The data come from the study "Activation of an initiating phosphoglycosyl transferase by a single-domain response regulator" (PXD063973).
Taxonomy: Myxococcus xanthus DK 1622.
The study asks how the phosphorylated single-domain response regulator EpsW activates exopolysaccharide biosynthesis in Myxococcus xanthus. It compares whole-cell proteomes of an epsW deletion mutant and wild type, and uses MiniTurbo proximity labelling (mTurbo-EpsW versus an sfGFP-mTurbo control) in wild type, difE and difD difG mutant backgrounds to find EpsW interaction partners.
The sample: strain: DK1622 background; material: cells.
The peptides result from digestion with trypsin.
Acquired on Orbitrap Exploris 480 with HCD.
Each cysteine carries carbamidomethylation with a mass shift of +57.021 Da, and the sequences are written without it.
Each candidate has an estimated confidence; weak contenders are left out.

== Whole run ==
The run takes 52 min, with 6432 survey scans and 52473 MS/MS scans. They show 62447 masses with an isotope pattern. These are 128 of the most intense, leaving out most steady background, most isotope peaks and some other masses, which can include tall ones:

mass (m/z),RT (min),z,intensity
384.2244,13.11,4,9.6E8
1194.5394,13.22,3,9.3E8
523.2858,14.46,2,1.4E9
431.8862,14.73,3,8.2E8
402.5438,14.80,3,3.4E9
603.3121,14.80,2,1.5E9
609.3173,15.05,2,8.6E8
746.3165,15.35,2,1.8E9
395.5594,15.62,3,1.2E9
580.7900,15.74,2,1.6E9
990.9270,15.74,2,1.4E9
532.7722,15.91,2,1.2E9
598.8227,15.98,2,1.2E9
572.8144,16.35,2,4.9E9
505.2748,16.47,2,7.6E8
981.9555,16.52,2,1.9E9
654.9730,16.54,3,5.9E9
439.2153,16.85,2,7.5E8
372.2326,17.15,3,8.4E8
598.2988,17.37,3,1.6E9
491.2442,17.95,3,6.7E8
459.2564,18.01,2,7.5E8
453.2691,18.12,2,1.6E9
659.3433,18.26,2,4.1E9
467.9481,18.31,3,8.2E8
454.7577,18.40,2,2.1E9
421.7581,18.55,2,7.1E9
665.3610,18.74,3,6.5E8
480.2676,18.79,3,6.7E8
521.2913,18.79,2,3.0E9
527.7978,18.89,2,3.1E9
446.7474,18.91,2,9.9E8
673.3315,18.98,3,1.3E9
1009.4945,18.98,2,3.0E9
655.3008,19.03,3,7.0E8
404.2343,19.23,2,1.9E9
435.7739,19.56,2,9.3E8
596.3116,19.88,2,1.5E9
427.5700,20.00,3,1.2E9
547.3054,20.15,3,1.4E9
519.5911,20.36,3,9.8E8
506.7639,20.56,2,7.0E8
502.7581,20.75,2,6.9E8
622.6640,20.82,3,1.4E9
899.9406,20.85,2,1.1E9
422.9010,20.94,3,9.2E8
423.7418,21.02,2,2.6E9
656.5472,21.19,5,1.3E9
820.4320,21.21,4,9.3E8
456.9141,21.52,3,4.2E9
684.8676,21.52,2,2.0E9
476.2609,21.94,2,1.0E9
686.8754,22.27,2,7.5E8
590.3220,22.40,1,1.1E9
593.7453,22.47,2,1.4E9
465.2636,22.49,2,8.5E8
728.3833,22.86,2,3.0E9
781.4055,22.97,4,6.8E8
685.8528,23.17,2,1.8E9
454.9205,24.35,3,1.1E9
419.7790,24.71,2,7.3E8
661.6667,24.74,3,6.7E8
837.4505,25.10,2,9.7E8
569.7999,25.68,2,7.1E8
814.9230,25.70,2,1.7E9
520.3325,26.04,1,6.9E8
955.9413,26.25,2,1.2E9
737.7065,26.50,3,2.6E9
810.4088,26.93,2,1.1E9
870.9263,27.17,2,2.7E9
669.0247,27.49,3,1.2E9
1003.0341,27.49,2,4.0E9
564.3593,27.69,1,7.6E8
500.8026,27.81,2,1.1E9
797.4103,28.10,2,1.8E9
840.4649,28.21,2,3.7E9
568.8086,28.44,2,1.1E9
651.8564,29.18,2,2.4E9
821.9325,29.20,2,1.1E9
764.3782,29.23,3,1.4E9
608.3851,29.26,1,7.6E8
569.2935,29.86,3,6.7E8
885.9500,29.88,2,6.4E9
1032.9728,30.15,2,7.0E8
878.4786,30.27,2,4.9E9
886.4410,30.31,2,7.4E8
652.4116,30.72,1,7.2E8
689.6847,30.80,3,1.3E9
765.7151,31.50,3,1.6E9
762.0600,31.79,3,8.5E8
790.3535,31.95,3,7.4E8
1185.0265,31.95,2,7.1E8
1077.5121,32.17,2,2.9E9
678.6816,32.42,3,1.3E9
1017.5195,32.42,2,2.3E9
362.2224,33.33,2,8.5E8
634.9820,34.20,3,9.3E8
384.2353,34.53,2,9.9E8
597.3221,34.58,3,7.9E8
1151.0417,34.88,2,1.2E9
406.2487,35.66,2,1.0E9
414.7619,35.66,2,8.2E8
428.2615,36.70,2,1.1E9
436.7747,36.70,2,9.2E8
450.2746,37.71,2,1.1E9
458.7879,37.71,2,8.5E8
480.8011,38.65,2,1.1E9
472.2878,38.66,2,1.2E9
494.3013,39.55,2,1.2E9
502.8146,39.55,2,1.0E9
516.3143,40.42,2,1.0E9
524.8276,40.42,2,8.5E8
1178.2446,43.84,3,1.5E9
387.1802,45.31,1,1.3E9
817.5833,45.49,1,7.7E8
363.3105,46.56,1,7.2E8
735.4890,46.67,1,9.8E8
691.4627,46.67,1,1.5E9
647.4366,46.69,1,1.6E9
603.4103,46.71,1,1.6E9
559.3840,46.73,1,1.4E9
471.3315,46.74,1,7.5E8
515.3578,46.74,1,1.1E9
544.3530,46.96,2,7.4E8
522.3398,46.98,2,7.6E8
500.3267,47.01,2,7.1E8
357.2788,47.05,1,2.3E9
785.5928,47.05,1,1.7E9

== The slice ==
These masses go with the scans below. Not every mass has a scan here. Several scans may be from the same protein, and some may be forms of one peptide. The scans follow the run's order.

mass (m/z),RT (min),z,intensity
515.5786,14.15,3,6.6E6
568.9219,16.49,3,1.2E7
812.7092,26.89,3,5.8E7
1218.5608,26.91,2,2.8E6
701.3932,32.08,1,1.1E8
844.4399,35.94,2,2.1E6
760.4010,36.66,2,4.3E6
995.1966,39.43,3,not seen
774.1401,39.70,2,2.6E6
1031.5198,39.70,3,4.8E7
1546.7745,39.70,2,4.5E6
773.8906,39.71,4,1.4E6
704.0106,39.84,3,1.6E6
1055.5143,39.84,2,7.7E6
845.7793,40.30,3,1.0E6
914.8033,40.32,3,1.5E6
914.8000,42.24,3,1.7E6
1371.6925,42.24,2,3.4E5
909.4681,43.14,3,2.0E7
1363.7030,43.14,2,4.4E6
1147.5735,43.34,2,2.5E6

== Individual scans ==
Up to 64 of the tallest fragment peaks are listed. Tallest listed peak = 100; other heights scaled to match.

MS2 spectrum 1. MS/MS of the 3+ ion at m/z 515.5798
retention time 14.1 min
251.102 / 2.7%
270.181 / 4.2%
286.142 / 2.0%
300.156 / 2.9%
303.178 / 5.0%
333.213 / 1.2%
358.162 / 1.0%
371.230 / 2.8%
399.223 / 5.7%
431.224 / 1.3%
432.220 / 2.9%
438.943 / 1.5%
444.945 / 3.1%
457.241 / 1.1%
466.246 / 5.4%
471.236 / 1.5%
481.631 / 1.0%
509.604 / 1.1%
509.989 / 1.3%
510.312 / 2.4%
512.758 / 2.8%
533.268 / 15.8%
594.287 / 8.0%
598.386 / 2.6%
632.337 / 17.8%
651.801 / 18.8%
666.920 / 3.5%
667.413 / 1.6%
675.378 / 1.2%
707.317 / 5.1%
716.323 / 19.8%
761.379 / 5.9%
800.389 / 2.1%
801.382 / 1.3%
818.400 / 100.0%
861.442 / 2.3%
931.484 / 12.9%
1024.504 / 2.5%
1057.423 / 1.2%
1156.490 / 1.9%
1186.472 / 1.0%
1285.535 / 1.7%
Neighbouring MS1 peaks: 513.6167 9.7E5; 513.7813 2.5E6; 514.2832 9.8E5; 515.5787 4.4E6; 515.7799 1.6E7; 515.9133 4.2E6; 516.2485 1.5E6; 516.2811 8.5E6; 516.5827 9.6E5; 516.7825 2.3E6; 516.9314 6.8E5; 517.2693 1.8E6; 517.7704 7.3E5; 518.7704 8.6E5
ID: IEDYYADRGESVK, probability 99%
Peak assignments: y3 333.213; y6 675.378; y8 861.442; y8^2 431.224; y9 1024.504; y9^2 512.758; y10^2 594.287; y11^2 651.801; y12^2 716.323; b3 358.162; y12-H2O^2 707.317

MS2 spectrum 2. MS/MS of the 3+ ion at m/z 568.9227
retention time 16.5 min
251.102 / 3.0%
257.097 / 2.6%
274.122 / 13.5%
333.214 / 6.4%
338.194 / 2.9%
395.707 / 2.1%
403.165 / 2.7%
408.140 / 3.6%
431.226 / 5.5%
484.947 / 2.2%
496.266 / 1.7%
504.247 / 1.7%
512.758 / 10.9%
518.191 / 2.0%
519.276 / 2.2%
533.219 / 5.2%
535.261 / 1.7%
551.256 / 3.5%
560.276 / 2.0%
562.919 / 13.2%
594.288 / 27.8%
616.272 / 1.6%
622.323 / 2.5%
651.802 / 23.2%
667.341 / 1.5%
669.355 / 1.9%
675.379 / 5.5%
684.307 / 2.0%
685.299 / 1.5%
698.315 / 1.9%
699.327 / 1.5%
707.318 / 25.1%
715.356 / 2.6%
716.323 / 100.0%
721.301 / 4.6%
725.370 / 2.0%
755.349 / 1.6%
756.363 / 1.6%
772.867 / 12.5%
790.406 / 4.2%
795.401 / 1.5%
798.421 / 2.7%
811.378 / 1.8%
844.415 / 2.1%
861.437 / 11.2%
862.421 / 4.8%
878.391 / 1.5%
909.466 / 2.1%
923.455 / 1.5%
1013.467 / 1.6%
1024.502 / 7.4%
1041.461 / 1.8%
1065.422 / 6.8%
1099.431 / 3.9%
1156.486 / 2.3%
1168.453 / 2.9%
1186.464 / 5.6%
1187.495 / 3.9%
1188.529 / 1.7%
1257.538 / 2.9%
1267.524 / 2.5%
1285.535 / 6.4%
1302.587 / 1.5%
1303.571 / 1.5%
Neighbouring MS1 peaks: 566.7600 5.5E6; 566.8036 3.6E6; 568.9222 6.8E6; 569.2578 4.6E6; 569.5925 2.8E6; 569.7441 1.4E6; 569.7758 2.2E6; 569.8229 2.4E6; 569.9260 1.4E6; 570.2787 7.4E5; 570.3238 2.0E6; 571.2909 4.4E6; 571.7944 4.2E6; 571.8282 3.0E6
Relative to scan 1, this peptide measures about 160.03 Da heavier. Recurring here: that scan's y6, y8, y8^2, y9, y9^2, y10^2, y11^2 and y12^2. Moved by the same mass: scan 1's b3 to 518.191 (b4 here).
ID: CIEDYYADRGESVK, probability 99%
Peak assignments: y3 333.214; y5 519.276; y6 675.379; y6^2 338.194; y7 790.406; y7^2 395.707; y8 861.437; y8^2 431.226; y9 1024.502; y9^2 512.758; y10^2 594.288; y11 1302.587; y11^2 651.802; y12^2 716.323; y13^2 772.867; b2 274.122; b3 403.165; b4 518.191; y8-NH3 844.415; y9-NH3^2 504.247; y12-H2O^2 707.318; precursor-H2O^3 562.919; int(EDY) 408.140

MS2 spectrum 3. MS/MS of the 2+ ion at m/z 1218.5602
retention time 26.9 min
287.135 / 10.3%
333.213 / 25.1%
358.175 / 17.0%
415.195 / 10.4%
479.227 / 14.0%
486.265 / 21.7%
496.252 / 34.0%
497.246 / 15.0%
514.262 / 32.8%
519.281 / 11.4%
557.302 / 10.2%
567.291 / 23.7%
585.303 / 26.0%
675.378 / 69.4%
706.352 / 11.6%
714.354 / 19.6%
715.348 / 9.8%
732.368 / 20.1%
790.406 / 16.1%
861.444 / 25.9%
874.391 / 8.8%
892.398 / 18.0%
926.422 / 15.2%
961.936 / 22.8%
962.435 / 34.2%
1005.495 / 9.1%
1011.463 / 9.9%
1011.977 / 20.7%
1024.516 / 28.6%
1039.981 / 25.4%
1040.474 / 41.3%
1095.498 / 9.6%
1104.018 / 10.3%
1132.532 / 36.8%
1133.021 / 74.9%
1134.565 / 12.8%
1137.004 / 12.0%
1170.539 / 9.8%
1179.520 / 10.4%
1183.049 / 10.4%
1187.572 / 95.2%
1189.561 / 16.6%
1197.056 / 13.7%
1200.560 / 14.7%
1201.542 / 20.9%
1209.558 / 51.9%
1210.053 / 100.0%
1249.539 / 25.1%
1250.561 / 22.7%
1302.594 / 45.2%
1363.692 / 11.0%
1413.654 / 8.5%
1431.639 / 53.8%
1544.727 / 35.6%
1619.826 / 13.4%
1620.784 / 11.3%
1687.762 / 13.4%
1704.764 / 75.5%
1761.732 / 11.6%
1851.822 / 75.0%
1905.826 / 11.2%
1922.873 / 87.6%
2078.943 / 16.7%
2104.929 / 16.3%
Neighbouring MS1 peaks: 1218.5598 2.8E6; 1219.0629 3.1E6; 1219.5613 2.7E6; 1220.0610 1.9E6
Compared with scan 2, the neutral mass is about 731.36 Da heavier. Shared peaks include that scan's y3, y5, y6, y7, y8, y9 and y11. Shifted by that mass: scan 2's b2 to 1005.495 (b10 here), b4 to 1249.539 (b12 here).
ID: ATGQGVAFCIEDYYADRGESVK, probability 99%
Peak assignments: y3 333.213; y5 519.281; y6 675.378; y7 790.406; y8 861.444; y9 1024.516; y10 1187.572; y11 1302.594; y12 1431.639; y13 1544.727; y14 1704.764; y15 1851.822; y15^2 926.422; y16 1922.873; y16^2 961.936; y17^2 1011.463; y18 2078.943; y18^2 1039.981; y19^2 1104.018; y20^2 1132.532; y21^2 1183.049; b4 358.175; b5 415.195; b6 514.262; b7 585.303; b8 732.368; b9 892.398; b10 1005.495; b12 1249.539; b16 1761.732; y10-NH3 1170.539; y12-H2O 1413.654; y16-NH3 1905.826; y19-NH3^2 1095.498; b6-H2O 496.252; b7-H2O 567.291; b8-H2O 714.354; b8-NH3 715.348; b9-H2O 874.391; b21-NH3^2 1137.004; a6 486.265; a7 557.302; precursor-H2O^2 1209.558; precursor-NH3^2 1210.053; int(TGQ) 287.135; y16^2 13C 962.435; y18^2 13C 1040.474

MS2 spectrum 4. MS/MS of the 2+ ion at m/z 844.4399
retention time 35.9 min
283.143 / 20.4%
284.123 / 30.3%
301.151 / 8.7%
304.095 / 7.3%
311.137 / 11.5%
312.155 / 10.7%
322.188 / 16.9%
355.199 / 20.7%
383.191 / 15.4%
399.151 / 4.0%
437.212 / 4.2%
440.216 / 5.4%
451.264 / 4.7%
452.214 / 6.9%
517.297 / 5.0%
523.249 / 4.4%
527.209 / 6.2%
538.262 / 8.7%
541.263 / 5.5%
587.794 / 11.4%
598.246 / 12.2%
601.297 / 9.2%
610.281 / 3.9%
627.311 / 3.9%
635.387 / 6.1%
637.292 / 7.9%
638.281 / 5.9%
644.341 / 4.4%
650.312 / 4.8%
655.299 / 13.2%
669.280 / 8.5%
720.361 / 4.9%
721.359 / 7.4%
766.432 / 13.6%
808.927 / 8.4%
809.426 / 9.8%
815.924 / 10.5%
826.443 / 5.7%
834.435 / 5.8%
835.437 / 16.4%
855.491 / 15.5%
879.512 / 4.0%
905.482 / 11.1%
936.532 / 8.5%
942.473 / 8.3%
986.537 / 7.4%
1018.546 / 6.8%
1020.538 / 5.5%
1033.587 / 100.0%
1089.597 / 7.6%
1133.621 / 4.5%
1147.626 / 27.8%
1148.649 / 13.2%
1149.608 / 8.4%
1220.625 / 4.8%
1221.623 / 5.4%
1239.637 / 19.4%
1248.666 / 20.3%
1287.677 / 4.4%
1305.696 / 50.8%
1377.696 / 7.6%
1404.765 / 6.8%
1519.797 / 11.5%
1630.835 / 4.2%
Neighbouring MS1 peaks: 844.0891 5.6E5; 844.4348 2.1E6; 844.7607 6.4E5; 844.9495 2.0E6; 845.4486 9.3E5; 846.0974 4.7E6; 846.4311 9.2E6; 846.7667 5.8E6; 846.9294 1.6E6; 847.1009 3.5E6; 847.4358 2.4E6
ID: APDVGTNPGIMALLYR, probability 90%
Peak assignments: y3 451.264; y5 635.387; y6 766.432; y7 879.512; y8 936.532; y9 1033.587; y9^2 517.297; y10 1147.626; y11 1248.666; y12 1305.696; y13 1404.765; y14 1519.797; y15^2 808.927; b3 284.123; b4 383.191; b5 440.216; b6 541.263; b7 655.299; y12-H2O 1287.677; y12-H2O^2 644.341; b6-H2O 523.249; b7-H2O 637.292; b7-NH3 638.281; a4 355.199; a7 627.311; precursor-H2O^2 835.437; int(PDV) 312.155; y15^2 13C 809.426

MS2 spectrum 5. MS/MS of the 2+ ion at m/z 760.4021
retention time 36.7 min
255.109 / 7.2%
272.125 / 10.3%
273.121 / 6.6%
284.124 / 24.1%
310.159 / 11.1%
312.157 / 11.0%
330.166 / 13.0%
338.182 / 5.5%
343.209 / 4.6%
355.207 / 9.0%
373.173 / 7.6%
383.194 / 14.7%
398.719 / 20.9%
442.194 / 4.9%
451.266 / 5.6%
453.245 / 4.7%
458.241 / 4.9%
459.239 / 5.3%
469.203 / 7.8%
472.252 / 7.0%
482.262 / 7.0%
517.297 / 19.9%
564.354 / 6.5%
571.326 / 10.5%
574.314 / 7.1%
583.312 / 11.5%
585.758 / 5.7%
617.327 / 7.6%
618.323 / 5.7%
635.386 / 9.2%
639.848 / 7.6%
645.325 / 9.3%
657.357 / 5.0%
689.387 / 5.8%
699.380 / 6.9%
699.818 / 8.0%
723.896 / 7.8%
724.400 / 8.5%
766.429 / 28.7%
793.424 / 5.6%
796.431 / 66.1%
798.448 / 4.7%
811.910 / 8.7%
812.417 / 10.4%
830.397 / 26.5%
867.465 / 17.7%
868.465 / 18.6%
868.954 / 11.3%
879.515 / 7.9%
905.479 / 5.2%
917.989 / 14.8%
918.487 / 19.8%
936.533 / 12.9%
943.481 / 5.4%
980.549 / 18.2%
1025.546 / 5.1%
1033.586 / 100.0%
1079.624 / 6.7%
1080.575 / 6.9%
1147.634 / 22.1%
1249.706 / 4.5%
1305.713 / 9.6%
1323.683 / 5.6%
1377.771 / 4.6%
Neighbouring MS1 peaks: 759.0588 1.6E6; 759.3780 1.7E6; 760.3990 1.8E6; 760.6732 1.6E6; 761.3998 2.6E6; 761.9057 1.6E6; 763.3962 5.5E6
Relative to scan 4, the neutral mass is about 168.08 Da lighter. The peaks in common include that scan's y5, y6, y7, y8, y9, y9^2, y10 and y12.
ID: DVGTNPGIMALLYR, probability 99%
Peak assignments: y2 338.182; y3 451.266; y4 564.354; y5 635.386; y6 766.429; y7 879.515; y8 936.533; y9 1033.586; y9^2 517.297; y10 1147.634; y10^2 574.314; y12 1305.713; b3 272.125; b4 373.173; b5-H2O 469.203; int(GTN-H2O) 255.109; int(GTN) 273.121

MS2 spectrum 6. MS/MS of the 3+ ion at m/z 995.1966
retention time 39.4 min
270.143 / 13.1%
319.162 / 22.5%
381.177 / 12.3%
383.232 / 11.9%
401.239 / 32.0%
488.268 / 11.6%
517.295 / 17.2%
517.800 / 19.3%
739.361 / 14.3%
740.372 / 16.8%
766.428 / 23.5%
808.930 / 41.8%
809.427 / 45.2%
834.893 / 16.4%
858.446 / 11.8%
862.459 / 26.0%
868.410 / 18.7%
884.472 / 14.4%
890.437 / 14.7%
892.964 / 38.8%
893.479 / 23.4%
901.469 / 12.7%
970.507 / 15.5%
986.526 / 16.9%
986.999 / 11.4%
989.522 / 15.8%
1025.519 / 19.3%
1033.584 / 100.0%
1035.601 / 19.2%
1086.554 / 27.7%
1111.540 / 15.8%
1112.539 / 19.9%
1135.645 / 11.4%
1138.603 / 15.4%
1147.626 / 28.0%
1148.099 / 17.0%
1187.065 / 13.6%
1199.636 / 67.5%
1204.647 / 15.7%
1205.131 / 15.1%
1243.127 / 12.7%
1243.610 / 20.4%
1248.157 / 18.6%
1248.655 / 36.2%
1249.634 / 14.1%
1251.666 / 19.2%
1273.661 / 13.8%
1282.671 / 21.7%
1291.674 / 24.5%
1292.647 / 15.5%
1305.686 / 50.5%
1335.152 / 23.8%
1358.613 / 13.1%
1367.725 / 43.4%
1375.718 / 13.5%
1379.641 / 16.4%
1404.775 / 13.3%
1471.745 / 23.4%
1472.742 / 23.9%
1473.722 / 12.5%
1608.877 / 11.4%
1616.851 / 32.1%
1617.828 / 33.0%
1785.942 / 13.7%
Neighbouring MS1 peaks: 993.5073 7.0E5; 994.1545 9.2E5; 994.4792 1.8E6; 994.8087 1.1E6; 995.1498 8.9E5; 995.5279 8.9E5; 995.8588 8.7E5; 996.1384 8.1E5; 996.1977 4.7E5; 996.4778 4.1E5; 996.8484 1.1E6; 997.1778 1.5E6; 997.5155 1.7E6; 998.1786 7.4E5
Relative to scan 4, the neutral mass is about 1295.70 Da heavier. Shared peaks include scan 4's y6, y9, y9^2, y10, y11, y12, y13 and y15^2.
ID: LKSM(+15.99)IGPDIDIPAPDVGTNPGIMALLYR, probability 90%
Peak assignments: y6 766.428; y9 1033.584; y9^2 517.295; y10 1147.626; y11 1248.655; y12 1305.686; y13 1404.775; y15 1616.851; y15^2 808.930; y17^2 892.964; b8 858.446; b10 1086.554; b11 1199.636; b13 1367.725; y17-NH3^2 884.472; precursor-NH3^3 989.522; int(PAPD) 381.177; y9^2 13C 517.800; y15^2 13C 809.427

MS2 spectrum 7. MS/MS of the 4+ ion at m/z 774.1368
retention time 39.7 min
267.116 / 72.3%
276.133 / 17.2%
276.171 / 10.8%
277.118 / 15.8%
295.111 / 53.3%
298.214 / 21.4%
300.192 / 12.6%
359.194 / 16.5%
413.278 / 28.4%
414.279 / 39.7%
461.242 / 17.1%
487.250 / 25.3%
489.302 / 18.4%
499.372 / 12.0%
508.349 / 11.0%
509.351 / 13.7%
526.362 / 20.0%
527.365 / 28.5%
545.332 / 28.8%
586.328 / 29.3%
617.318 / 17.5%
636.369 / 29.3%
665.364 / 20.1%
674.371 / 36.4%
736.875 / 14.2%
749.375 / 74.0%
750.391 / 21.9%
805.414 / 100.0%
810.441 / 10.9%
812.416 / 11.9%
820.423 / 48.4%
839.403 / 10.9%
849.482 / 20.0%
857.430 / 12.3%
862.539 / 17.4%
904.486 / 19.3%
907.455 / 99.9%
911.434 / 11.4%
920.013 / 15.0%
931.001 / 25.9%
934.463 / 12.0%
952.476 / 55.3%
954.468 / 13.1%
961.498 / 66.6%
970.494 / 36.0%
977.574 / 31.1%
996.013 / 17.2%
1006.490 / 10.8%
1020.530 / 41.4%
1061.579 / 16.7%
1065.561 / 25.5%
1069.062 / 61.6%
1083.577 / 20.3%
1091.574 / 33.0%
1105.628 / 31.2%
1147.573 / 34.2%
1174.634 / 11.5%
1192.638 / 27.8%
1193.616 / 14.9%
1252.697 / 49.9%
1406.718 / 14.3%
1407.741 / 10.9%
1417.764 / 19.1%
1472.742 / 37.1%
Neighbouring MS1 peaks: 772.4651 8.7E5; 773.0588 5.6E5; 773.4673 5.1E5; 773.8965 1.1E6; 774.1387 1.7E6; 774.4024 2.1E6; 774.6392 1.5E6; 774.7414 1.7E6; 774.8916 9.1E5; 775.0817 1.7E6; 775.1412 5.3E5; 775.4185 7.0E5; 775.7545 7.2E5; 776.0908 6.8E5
ID: LLAVNDADGTIFN(+0.98)GDGIDVTALSAYVQDPK, probability 90%
Peak assignments: y3 359.194; y4 487.250; y5 586.328; y6 749.375; y7 820.423; y8 907.455; y9 1020.530; y10 1091.574; y11 1192.638; y13 1406.718; b3 298.214; b8 812.416; b10 970.494; b11 1083.577; b10-H2O 952.476; b11-H2O 1065.561

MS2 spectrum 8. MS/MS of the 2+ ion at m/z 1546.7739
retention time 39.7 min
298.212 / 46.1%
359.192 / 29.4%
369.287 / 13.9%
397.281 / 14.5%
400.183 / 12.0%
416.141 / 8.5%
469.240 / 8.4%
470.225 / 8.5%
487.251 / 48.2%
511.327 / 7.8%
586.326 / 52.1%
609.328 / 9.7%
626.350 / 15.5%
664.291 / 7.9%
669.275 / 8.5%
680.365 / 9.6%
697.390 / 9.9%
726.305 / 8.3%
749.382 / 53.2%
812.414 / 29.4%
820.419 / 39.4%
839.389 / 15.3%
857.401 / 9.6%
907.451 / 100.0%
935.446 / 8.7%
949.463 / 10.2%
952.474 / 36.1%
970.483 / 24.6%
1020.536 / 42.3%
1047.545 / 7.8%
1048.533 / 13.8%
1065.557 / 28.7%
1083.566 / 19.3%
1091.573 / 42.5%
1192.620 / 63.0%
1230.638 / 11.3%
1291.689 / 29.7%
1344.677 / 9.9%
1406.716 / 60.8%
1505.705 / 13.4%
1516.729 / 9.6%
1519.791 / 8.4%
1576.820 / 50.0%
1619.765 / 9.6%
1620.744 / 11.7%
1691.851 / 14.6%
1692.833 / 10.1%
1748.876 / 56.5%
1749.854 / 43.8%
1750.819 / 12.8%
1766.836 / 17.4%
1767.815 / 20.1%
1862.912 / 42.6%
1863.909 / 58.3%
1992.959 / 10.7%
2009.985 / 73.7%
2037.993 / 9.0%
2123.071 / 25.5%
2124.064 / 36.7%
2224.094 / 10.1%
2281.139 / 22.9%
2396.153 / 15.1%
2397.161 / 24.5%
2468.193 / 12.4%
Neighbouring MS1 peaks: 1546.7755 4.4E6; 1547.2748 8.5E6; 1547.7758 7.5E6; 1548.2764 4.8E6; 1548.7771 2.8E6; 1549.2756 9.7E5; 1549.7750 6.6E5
Against scan 7, this peptide measures about 0.98 Da lighter. Recurring here: that scan's y4, y6, y7, y8, y9, y10, y11 and y13.
ID: LLAVNDADGTIFNGDGIDVTALSAYVQDPK, probability 99%
Peak assignments: y3 359.192; y4 487.251; y6 749.382; y7 820.419; y8 907.451; y9 1020.536; y10 1091.573; y11 1192.620; y12 1291.689; y13 1406.716; y14 1519.791; y15 1576.820; y16 1691.851; y17 1748.876; y18 1862.912; y19 2009.985; y20 2123.071; y21 2224.094; y22 2281.139; y23 2396.153; b3 298.212; b4 397.281; b5 511.327; b6 626.350; b7 697.390; b8 812.414; b10 970.483; b11 1083.566; b12 1230.638; b13 1344.677; b15 1516.729; y4-H2O 469.240; y4-NH3 470.225; y19-NH3 1992.959; b6-NH3 609.328; b7-NH3 680.365; b10-H2O 952.474; b11-H2O 1065.557; a4 369.287; int(AVND) 400.183; int(NDAD) 416.141; y18 13C 1863.909; y20 13C 2124.064; y23 13C 2397.161

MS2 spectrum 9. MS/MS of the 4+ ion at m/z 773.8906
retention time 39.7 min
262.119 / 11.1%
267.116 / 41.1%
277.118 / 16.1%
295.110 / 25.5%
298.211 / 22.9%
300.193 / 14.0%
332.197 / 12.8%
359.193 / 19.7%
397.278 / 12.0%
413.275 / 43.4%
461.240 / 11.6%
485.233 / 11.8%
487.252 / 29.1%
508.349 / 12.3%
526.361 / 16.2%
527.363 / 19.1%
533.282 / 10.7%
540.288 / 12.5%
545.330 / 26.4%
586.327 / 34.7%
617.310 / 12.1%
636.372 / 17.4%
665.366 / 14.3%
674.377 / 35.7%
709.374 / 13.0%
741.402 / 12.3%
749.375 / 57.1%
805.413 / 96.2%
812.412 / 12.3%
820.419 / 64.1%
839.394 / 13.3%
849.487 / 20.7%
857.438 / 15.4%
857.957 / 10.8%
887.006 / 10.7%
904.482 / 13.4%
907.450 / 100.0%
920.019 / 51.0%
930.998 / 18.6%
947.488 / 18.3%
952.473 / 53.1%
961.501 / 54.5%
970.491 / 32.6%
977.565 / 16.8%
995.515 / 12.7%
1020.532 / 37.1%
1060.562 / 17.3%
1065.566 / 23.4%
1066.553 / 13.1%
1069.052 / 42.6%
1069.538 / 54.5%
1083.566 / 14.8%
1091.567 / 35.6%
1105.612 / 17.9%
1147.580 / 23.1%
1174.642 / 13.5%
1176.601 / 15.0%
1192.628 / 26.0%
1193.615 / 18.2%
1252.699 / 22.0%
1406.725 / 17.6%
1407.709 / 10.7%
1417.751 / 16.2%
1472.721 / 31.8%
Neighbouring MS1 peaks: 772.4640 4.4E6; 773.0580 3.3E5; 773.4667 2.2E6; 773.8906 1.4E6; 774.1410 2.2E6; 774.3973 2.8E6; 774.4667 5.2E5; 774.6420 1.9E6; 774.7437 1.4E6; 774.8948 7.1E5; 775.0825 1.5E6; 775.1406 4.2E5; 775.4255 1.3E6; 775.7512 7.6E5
Same neutral mass as scan 8, at another charge and at about the same time. Shared peaks include that scan's y4, y6, y7, y8, y9, y10, y11 and y13.
ID: LLAVNDADGTIFNGDGIDVTALSAYVQDPK, probability 99%
Peak assignments: y3 359.193; y4 487.252; y5 586.327; y6 749.375; y7 820.419; y8 907.450; y9 1020.532; y10 1091.567; y11 1192.628; y13 1406.725; b3 298.211; b4 397.278; b8 812.412; b10 970.491; b11 1083.566; b10-H2O 952.473; b11-H2O 1065.566; b11-NH3 1066.553
Looks chimeric with: AIFEFKLPDLGEGVMEGELVK (3+, m/z 774.41): b3 332.197; b4 461.240; y5 545.330; y7 805.413; b7 849.487; y8 904.482; y9 961.501; b10 1174.642; y14 1472.721

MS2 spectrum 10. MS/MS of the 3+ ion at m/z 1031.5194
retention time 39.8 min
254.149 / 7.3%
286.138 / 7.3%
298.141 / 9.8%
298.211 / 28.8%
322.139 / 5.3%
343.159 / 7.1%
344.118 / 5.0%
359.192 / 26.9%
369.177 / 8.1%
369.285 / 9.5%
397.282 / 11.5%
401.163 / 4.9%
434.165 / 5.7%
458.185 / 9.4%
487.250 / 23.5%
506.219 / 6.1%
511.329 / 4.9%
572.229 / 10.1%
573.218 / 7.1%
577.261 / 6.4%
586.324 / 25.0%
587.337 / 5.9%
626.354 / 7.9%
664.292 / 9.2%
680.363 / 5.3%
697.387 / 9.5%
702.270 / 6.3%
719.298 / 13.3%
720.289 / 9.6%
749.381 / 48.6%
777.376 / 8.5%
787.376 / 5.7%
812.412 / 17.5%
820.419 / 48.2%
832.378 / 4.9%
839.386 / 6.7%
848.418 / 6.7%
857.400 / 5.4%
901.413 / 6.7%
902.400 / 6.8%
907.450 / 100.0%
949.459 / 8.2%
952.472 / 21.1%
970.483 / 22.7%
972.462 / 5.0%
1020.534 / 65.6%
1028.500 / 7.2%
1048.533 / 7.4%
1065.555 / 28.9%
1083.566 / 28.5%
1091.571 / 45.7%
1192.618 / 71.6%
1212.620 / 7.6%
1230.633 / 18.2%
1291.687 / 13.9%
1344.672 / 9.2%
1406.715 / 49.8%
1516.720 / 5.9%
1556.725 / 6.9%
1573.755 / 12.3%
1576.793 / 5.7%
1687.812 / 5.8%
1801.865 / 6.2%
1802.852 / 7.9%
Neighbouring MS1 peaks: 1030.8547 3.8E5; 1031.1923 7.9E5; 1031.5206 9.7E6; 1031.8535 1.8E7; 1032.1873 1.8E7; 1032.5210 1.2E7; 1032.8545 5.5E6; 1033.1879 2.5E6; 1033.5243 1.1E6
The same neutral mass as scan 9, at another charge and at about the same time. Shared peaks include scan 9's y5, y6, y7, y8, y9, y10, y11 and y13.
ID: LLAVNDADGTIFNGDGIDVTALSAYVQDPK, probability 99%
Peak assignments: y3 359.192; y4 487.250; y5 586.324; y6 749.381; y7 820.419; y8 907.450; y9 1020.534; y10 1091.571; y11 1192.618; y12 1291.687; y13 1406.715; b3 298.211; b4 397.282; b6 626.354; b7 697.387; b8 812.412; b10 970.483; b11 1083.566; b12 1230.633; b13 1344.672; b15 1516.720; b16 1573.755; b18 1801.865; b7-NH3 680.363; b10-H2O 952.472; b11-H2O 1065.555; b12-H2O 1212.620; b16-NH3 1556.725; a4 369.285; int(DGI) 286.138; int(SAY) 322.139; int(VQD) 343.159; int(NGDG) 344.118; int(DGID) 401.163; int(FNGD) 434.165

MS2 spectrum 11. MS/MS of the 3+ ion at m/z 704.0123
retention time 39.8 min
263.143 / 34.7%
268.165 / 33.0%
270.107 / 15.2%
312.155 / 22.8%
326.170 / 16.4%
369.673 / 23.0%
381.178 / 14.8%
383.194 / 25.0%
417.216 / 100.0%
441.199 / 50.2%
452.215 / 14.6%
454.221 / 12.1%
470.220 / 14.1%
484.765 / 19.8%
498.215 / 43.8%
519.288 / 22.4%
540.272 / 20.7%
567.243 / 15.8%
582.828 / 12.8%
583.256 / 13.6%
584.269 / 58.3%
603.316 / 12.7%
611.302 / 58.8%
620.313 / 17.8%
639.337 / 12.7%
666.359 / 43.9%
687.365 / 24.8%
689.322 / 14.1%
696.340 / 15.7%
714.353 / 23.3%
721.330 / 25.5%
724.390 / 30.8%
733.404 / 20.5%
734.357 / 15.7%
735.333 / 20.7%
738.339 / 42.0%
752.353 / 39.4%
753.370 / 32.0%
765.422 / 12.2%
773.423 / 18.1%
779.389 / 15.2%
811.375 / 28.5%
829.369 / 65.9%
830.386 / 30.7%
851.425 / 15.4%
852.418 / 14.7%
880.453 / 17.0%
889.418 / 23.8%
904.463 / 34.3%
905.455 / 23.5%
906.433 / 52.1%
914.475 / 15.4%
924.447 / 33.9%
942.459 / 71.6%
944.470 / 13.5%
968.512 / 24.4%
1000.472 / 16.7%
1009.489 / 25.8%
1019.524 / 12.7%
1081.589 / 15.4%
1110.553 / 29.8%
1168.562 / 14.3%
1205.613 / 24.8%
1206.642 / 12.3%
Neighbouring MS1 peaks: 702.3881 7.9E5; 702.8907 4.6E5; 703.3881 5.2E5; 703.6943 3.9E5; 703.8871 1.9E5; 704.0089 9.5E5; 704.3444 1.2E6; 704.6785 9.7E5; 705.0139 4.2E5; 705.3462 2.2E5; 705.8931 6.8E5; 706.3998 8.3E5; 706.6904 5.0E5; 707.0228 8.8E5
ID: SMIGPDIDIPAPDVGTNPGIM, probability 90%
Peak assignments: y2 263.143; y4 417.216; y7 689.322; y10 1000.472; y12 1168.562; b7 714.353; b8 829.369; b9 942.459; b11 1110.553; b6-H2O 583.256; b7-H2O 696.340; b8-H2O 811.375; b9-H2O 924.447; int(IGP) 268.165; int(GPD) 270.107; int(PDV) 312.155; int(PDI) 326.170; int(PAPD) 381.178; int(IGPD) 383.194; int(PDID) 441.199; int(PDVGT) 470.220; int(PDVGTN) 584.269

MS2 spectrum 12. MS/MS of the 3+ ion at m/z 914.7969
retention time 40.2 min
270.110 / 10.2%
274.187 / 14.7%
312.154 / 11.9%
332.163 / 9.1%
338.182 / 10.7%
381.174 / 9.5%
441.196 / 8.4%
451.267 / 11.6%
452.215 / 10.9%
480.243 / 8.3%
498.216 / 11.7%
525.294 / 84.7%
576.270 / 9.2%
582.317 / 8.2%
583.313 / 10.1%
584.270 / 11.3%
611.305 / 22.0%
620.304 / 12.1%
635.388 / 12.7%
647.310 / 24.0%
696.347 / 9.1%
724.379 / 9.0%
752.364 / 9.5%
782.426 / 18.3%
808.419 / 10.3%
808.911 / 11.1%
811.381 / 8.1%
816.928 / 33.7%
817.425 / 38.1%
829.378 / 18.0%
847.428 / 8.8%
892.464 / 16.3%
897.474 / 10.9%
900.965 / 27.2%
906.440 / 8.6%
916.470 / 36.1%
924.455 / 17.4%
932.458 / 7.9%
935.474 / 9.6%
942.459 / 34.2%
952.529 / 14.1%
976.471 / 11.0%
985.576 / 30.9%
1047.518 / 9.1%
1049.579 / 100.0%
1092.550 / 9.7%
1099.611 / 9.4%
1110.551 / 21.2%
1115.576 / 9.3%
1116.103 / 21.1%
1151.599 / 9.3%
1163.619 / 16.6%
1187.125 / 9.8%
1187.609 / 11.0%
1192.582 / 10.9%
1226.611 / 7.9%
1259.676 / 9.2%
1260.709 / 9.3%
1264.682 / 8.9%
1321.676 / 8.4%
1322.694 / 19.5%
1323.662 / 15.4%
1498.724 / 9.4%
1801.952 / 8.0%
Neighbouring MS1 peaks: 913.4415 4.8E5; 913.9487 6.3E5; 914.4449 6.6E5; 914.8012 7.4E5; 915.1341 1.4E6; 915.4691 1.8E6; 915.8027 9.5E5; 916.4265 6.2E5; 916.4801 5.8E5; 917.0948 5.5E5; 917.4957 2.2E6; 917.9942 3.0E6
Against scan 11, the neutral mass is about 632.35 Da heavier. The peaks in common include that scan's b8, b9 and b11. Moved by the same mass: that scan's y4 to 1049.579 (y9 here).
ID: SMIGPDIDIPAPDVGTNPGIM(+15.99)ALLYR, probability 99%
Peak assignments: y2 338.182; y3 451.267; y5 635.388; y6 782.426; y8 952.529; y9 1049.579; y9^2 525.294; y10 1163.619; y10^2 582.317; y11 1264.682; y15^2 816.928; y17^2 900.965; b3 332.163; b8 829.378; b9 942.459; b11 1110.551; y9-CH4SO 985.576; y15-NH3^2 808.419; y17-NH3^2 892.464; b7-H2O 696.347; b9-H2O 924.455; b11-H2O 1092.550; int(GPD) 270.110; int(PDV) 312.154; int(PAPD) 381.174; int(PDID) 441.196; int(PAPDV) 480.243; int(PDVGTN) 584.270; y15^2 13C 817.425

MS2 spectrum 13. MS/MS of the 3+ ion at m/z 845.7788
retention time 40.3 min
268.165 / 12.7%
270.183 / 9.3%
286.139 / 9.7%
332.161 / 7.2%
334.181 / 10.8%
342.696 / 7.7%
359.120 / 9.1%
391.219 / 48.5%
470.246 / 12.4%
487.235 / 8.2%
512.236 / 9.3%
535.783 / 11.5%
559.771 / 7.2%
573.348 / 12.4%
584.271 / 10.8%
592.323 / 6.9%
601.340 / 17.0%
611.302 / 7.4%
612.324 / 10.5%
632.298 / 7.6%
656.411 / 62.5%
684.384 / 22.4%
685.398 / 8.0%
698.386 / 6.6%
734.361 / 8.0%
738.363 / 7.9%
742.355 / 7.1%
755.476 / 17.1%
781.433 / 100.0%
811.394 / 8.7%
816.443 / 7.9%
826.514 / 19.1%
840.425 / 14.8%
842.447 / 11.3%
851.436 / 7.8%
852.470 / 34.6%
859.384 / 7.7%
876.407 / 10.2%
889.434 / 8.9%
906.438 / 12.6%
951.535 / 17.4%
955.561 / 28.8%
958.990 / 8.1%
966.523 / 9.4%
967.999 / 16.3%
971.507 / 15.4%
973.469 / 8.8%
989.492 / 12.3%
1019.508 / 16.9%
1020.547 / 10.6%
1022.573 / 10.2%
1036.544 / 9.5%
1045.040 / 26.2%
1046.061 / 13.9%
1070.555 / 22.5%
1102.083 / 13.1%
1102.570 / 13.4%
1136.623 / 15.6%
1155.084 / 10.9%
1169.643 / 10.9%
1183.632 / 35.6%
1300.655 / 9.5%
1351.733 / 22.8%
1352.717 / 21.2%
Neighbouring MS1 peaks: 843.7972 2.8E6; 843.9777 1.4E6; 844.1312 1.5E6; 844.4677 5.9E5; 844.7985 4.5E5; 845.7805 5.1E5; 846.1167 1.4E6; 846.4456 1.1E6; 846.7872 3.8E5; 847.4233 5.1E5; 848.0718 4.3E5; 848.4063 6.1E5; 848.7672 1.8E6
ID: LKSMIGPDIDIPAPDVGTNPGIMAL, probability 90%
Peak assignments: y3 334.181; y6 601.340; y8 816.443; b5 573.348; b8 842.447; b10 1070.555; b10^2 535.783; b11 1183.632; b11^2 592.323; b13 1351.733; b19^2 967.999; b21^2 1045.040; b19-H2O^2 958.990; int(IGP) 268.165; int(PGIMA) 470.246; int(PDVGTN) 584.271

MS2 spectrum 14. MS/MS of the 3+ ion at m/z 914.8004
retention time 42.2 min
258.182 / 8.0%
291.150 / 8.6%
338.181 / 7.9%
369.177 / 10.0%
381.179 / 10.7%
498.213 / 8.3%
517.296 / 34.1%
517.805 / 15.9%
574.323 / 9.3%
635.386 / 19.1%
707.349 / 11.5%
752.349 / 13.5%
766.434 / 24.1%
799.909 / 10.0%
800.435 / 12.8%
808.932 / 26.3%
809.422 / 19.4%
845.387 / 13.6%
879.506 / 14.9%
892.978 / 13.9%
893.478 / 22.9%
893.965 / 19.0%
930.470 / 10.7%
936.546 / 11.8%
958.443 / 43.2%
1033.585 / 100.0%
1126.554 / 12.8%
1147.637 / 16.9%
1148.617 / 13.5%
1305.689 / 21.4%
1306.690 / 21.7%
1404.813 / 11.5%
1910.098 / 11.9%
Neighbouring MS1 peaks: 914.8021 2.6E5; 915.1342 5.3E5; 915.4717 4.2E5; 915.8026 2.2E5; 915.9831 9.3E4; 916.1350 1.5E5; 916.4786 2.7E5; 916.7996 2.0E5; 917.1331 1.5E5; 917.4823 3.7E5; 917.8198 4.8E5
Compared with scan 6, this peptide measures about 241.19 Da lighter. Shared peaks include that scan's y6, y9, y9^2, y10, y12, y15^2 and y17^2. Shifted by that mass: scan 6's b11 to 958.443 (b9 here), b13 to 1126.554 (b11 here).
ID: SM(+15.99)IGPDIDIPAPDVGTNPGIMALLYR, probability 90%
Peak assignments: y2 338.181; y5 635.386; y6 766.434; y7 879.506; y8 936.546; y9 1033.585; y9^2 517.296; y10 1147.637; y10^2 574.323; y12 1305.689; y15^2 808.932; y17^2 892.978; b8 845.387; b9 958.443; b11 1126.554; y15-H2O^2 799.909; a9 930.470; precursor-CH4SO^3 893.478; int(PDVG) 369.177; int(PAPD) 381.179; y12 13C 1306.690

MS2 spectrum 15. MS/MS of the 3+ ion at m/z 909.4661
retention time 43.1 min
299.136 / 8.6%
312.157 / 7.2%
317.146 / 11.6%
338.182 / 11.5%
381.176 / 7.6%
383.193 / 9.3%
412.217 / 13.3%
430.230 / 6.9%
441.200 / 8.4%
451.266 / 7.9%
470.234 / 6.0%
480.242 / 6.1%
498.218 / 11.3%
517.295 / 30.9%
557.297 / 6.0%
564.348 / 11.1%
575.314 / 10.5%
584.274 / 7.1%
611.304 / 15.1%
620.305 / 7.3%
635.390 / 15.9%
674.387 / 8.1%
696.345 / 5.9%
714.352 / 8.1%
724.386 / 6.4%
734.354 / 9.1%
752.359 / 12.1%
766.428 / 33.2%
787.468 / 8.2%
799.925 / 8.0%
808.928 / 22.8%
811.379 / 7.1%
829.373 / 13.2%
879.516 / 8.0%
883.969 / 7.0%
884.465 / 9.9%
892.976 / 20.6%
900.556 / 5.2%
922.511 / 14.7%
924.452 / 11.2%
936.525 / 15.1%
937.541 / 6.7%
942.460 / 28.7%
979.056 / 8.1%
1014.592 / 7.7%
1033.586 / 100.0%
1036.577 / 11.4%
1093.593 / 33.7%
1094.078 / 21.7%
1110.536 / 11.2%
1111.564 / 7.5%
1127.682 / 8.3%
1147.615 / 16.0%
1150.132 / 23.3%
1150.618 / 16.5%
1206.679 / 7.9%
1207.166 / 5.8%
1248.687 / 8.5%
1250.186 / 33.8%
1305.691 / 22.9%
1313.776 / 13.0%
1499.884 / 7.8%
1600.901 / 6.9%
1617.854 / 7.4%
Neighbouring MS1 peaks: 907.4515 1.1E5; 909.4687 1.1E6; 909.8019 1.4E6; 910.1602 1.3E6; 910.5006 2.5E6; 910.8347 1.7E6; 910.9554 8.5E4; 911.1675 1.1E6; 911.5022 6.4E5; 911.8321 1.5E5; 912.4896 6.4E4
Compared with scan 12, this peptide measures about 15.99 Da lighter. The peaks in common include scan 12's b8, b9, b11, y2, y3 and y5. Moved by the same mass, divided by the ion's charge: scan 12's y6 to 766.428, y8 to 936.525, y9 to 1033.586, y9^2 to 517.295, y10 to 1147.615.
ID: SMIGPDIDIPAPDVGTNPGIMALLYR, probability 99%
Peak assignments: y2 338.182; y3 451.266; y4 564.348; y5 635.390; y6 766.428; y7 879.516; y8 936.525; y9 1033.586; y9^2 517.295; y10 1147.615; y11 1248.687; y12 1305.691; y15^2 808.928; y17^2 892.976; b7 714.352; b8 829.373; b9 942.460; b11 1110.536; y15-H2O^2 799.925; y17-H2O^2 883.969; y17-NH3^2 884.465; b7-H2O 696.345; b8-H2O 811.379; b9-H2O 924.452; int(PDV) 312.157; int(PAPD) 381.176; int(IGPD) 383.193; int(PDID) 441.200; int(PAPDV) 480.242
Looks chimeric with: TQSLINDINETSVSVLNLIVANKDK (3+, m/z 910.16): b3 317.146; b4 430.230; y5 575.314; y6 674.387; y7 787.468; y8 900.556; y9 1014.592; y10 1127.682; y12 1313.776; y14 1499.884

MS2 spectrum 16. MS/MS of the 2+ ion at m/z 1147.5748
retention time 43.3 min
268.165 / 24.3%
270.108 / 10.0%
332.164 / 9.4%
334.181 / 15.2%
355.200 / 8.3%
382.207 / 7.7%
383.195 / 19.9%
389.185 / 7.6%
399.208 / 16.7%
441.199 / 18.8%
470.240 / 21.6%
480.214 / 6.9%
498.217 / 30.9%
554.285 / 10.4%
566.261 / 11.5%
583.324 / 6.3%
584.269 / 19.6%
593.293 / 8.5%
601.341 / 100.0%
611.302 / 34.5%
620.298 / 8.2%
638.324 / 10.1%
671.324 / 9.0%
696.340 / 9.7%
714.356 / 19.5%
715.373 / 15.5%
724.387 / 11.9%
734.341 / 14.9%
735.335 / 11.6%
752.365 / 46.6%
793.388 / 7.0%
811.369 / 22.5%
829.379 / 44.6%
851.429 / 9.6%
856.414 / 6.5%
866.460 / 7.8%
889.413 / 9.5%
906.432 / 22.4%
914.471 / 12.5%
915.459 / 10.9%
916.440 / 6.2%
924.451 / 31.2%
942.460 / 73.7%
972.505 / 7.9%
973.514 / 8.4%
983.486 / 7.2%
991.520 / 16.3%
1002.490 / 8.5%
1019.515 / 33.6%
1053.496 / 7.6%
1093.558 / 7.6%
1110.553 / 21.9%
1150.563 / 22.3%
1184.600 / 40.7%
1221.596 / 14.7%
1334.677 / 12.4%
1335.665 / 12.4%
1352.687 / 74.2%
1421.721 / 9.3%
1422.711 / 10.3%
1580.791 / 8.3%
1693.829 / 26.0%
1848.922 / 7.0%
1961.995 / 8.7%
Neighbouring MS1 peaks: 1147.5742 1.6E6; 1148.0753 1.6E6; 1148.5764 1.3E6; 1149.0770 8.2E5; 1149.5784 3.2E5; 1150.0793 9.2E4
Compared with scan 11, the neutral mass is about 184.12 Da heavier. Recurring here: that scan's b7, b8, b9 and b11. Moved by the same mass: that scan's y4 to 601.341 (y6 here), y10 to 1184.600 (y12 here), y12 to 1352.687 (y14 here).
ID: SMIGPDIDIPAPDVGTNPGIMAL, probability 99%
Peak assignments: y3 334.181; y6 601.341; y7 715.373; y10 972.505; y12 1184.600; y14 1352.687; y16 1580.791; b3 332.164; b4 389.185; b7 714.356; b8 829.379; b9 942.460; b11 1110.553; b14 1421.721; b17 1693.829; y9-NH3 856.414; y14-H2O 1334.677; y14-NH3 1335.665; b7-H2O 696.340; b8-H2O 811.369; b9-H2O 924.451; a9 914.471; int(IGP) 268.165; int(GPD) 270.108; int(NPGI) 382.207; int(IGPD) 383.195; int(MIGP) 399.208; int(PDID) 441.199; int(PDIDI) 554.285; int(PDVGTN) 584.269; y10 13C 973.514

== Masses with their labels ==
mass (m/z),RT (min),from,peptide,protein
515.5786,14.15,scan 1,IEDYYADRGESVK,Glu/Leu/Phe/Val dehydrogenase (A0A7Y4IFH3)
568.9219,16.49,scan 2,CIEDYYADRGESVK,Glu/Leu/Phe/Val dehydrogenase (A0A7Y4IFH3)
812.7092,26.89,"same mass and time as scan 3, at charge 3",ATGQGVAFCIEDYYADRGESVK,Glu/Leu/Phe/Val dehydrogenase (A0A7Y4IFH3)
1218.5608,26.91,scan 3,ATGQGVAFCIEDYYADRGESVK,Glu/Leu/Phe/Val dehydrogenase (A0A7Y4IFH3)
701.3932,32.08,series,"probably a PEG-type polymer or detergent, one of a series 44.026 Da apart in neutral mass",-
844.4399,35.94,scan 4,APDVGTNPGIMALLYR,Glu/Leu/Phe/Val dehydrogenase (A0A7Y4IFH3)
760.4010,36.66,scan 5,DVGTNPGIMALLYR,Glu/Leu/Phe/Val dehydrogenase (A0A7Y4IFH3)
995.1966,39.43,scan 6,LKSM(+15.99)IGPDIDIPAPDVGTNPGIMALLYR,Glu/Leu/Phe/Val dehydrogenase (A0A7Y4IFH3)
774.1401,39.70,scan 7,LLAVNDADGTIFN(+0.98)GDGIDVTALSAYVQDPK,Glu/Leu/Phe/Val dehydrogenase (A0A7Y4IFH3)
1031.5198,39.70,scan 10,LLAVNDADGTIFNGDGIDVTALSAYVQDPK,Glu/Leu/Phe/Val dehydrogenase (A0A7Y4IFH3)
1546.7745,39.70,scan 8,LLAVNDADGTIFNGDGIDVTALSAYVQDPK,Glu/Leu/Phe/Val dehydrogenase (A0A7Y4IFH3)
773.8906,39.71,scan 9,LLAVNDADGTIFNGDGIDVTALSAYVQDPK,Glu/Leu/Phe/Val dehydrogenase (A0A7Y4IFH3)
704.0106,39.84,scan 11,SMIGPDIDIPAPDVGTNPGIM,Glu/Leu/Phe/Val dehydrogenase (A0A7Y4IFH3)
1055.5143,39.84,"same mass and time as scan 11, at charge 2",SMIGPDIDIPAPDVGTNPGIM,Glu/Leu/Phe/Val dehydrogenase (A0A7Y4IFH3)
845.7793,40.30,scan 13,LKSMIGPDIDIPAPDVGTNPGIMAL,Glu/Leu/Phe/Val dehydrogenase (A0A7Y4IFH3)
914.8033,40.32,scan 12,SMIGPDIDIPAPDVGTNPGIM(+15.99)ALLYR,Glu/Leu/Phe/Val dehydrogenase (A0A7Y4IFH3)
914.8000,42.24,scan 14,SM(+15.99)IGPDIDIPAPDVGTNPGIMALLYR,Glu/Leu/Phe/Val dehydrogenase (A0A7Y4IFH3)
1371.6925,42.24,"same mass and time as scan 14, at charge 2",SM(+15.99)IGPDIDIPAPDVGTNPGIMALLYR,Glu/Leu/Phe/Val dehydrogenase (A0A7Y4IFH3)
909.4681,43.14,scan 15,SMIGPDIDIPAPDVGTNPGIMALLYR,Glu/Leu/Phe/Val dehydrogenase (A0A7Y4IFH3)
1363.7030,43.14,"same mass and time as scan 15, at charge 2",SMIGPDIDIPAPDVGTNPGIMALLYR,Glu/Leu/Phe/Val dehydrogenase (A0A7Y4IFH3)
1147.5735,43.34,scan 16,SMIGPDIDIPAPDVGTNPGIMAL,Glu/Leu/Phe/Val dehydrogenase (A0A7Y4IFH3)

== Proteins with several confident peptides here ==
- Scans 1, 2, 3, 4, 5, 6, 7, 8, 9, 10, 11, 12, 13, 14, 15 and 16: 11 peptides of Glu/Leu/Phe/Val dehydrogenase (HNV28_08255, A0A7Y4IFH3). These scans cover residues 210-237, 269-290 and 317-346 of its 516 residues.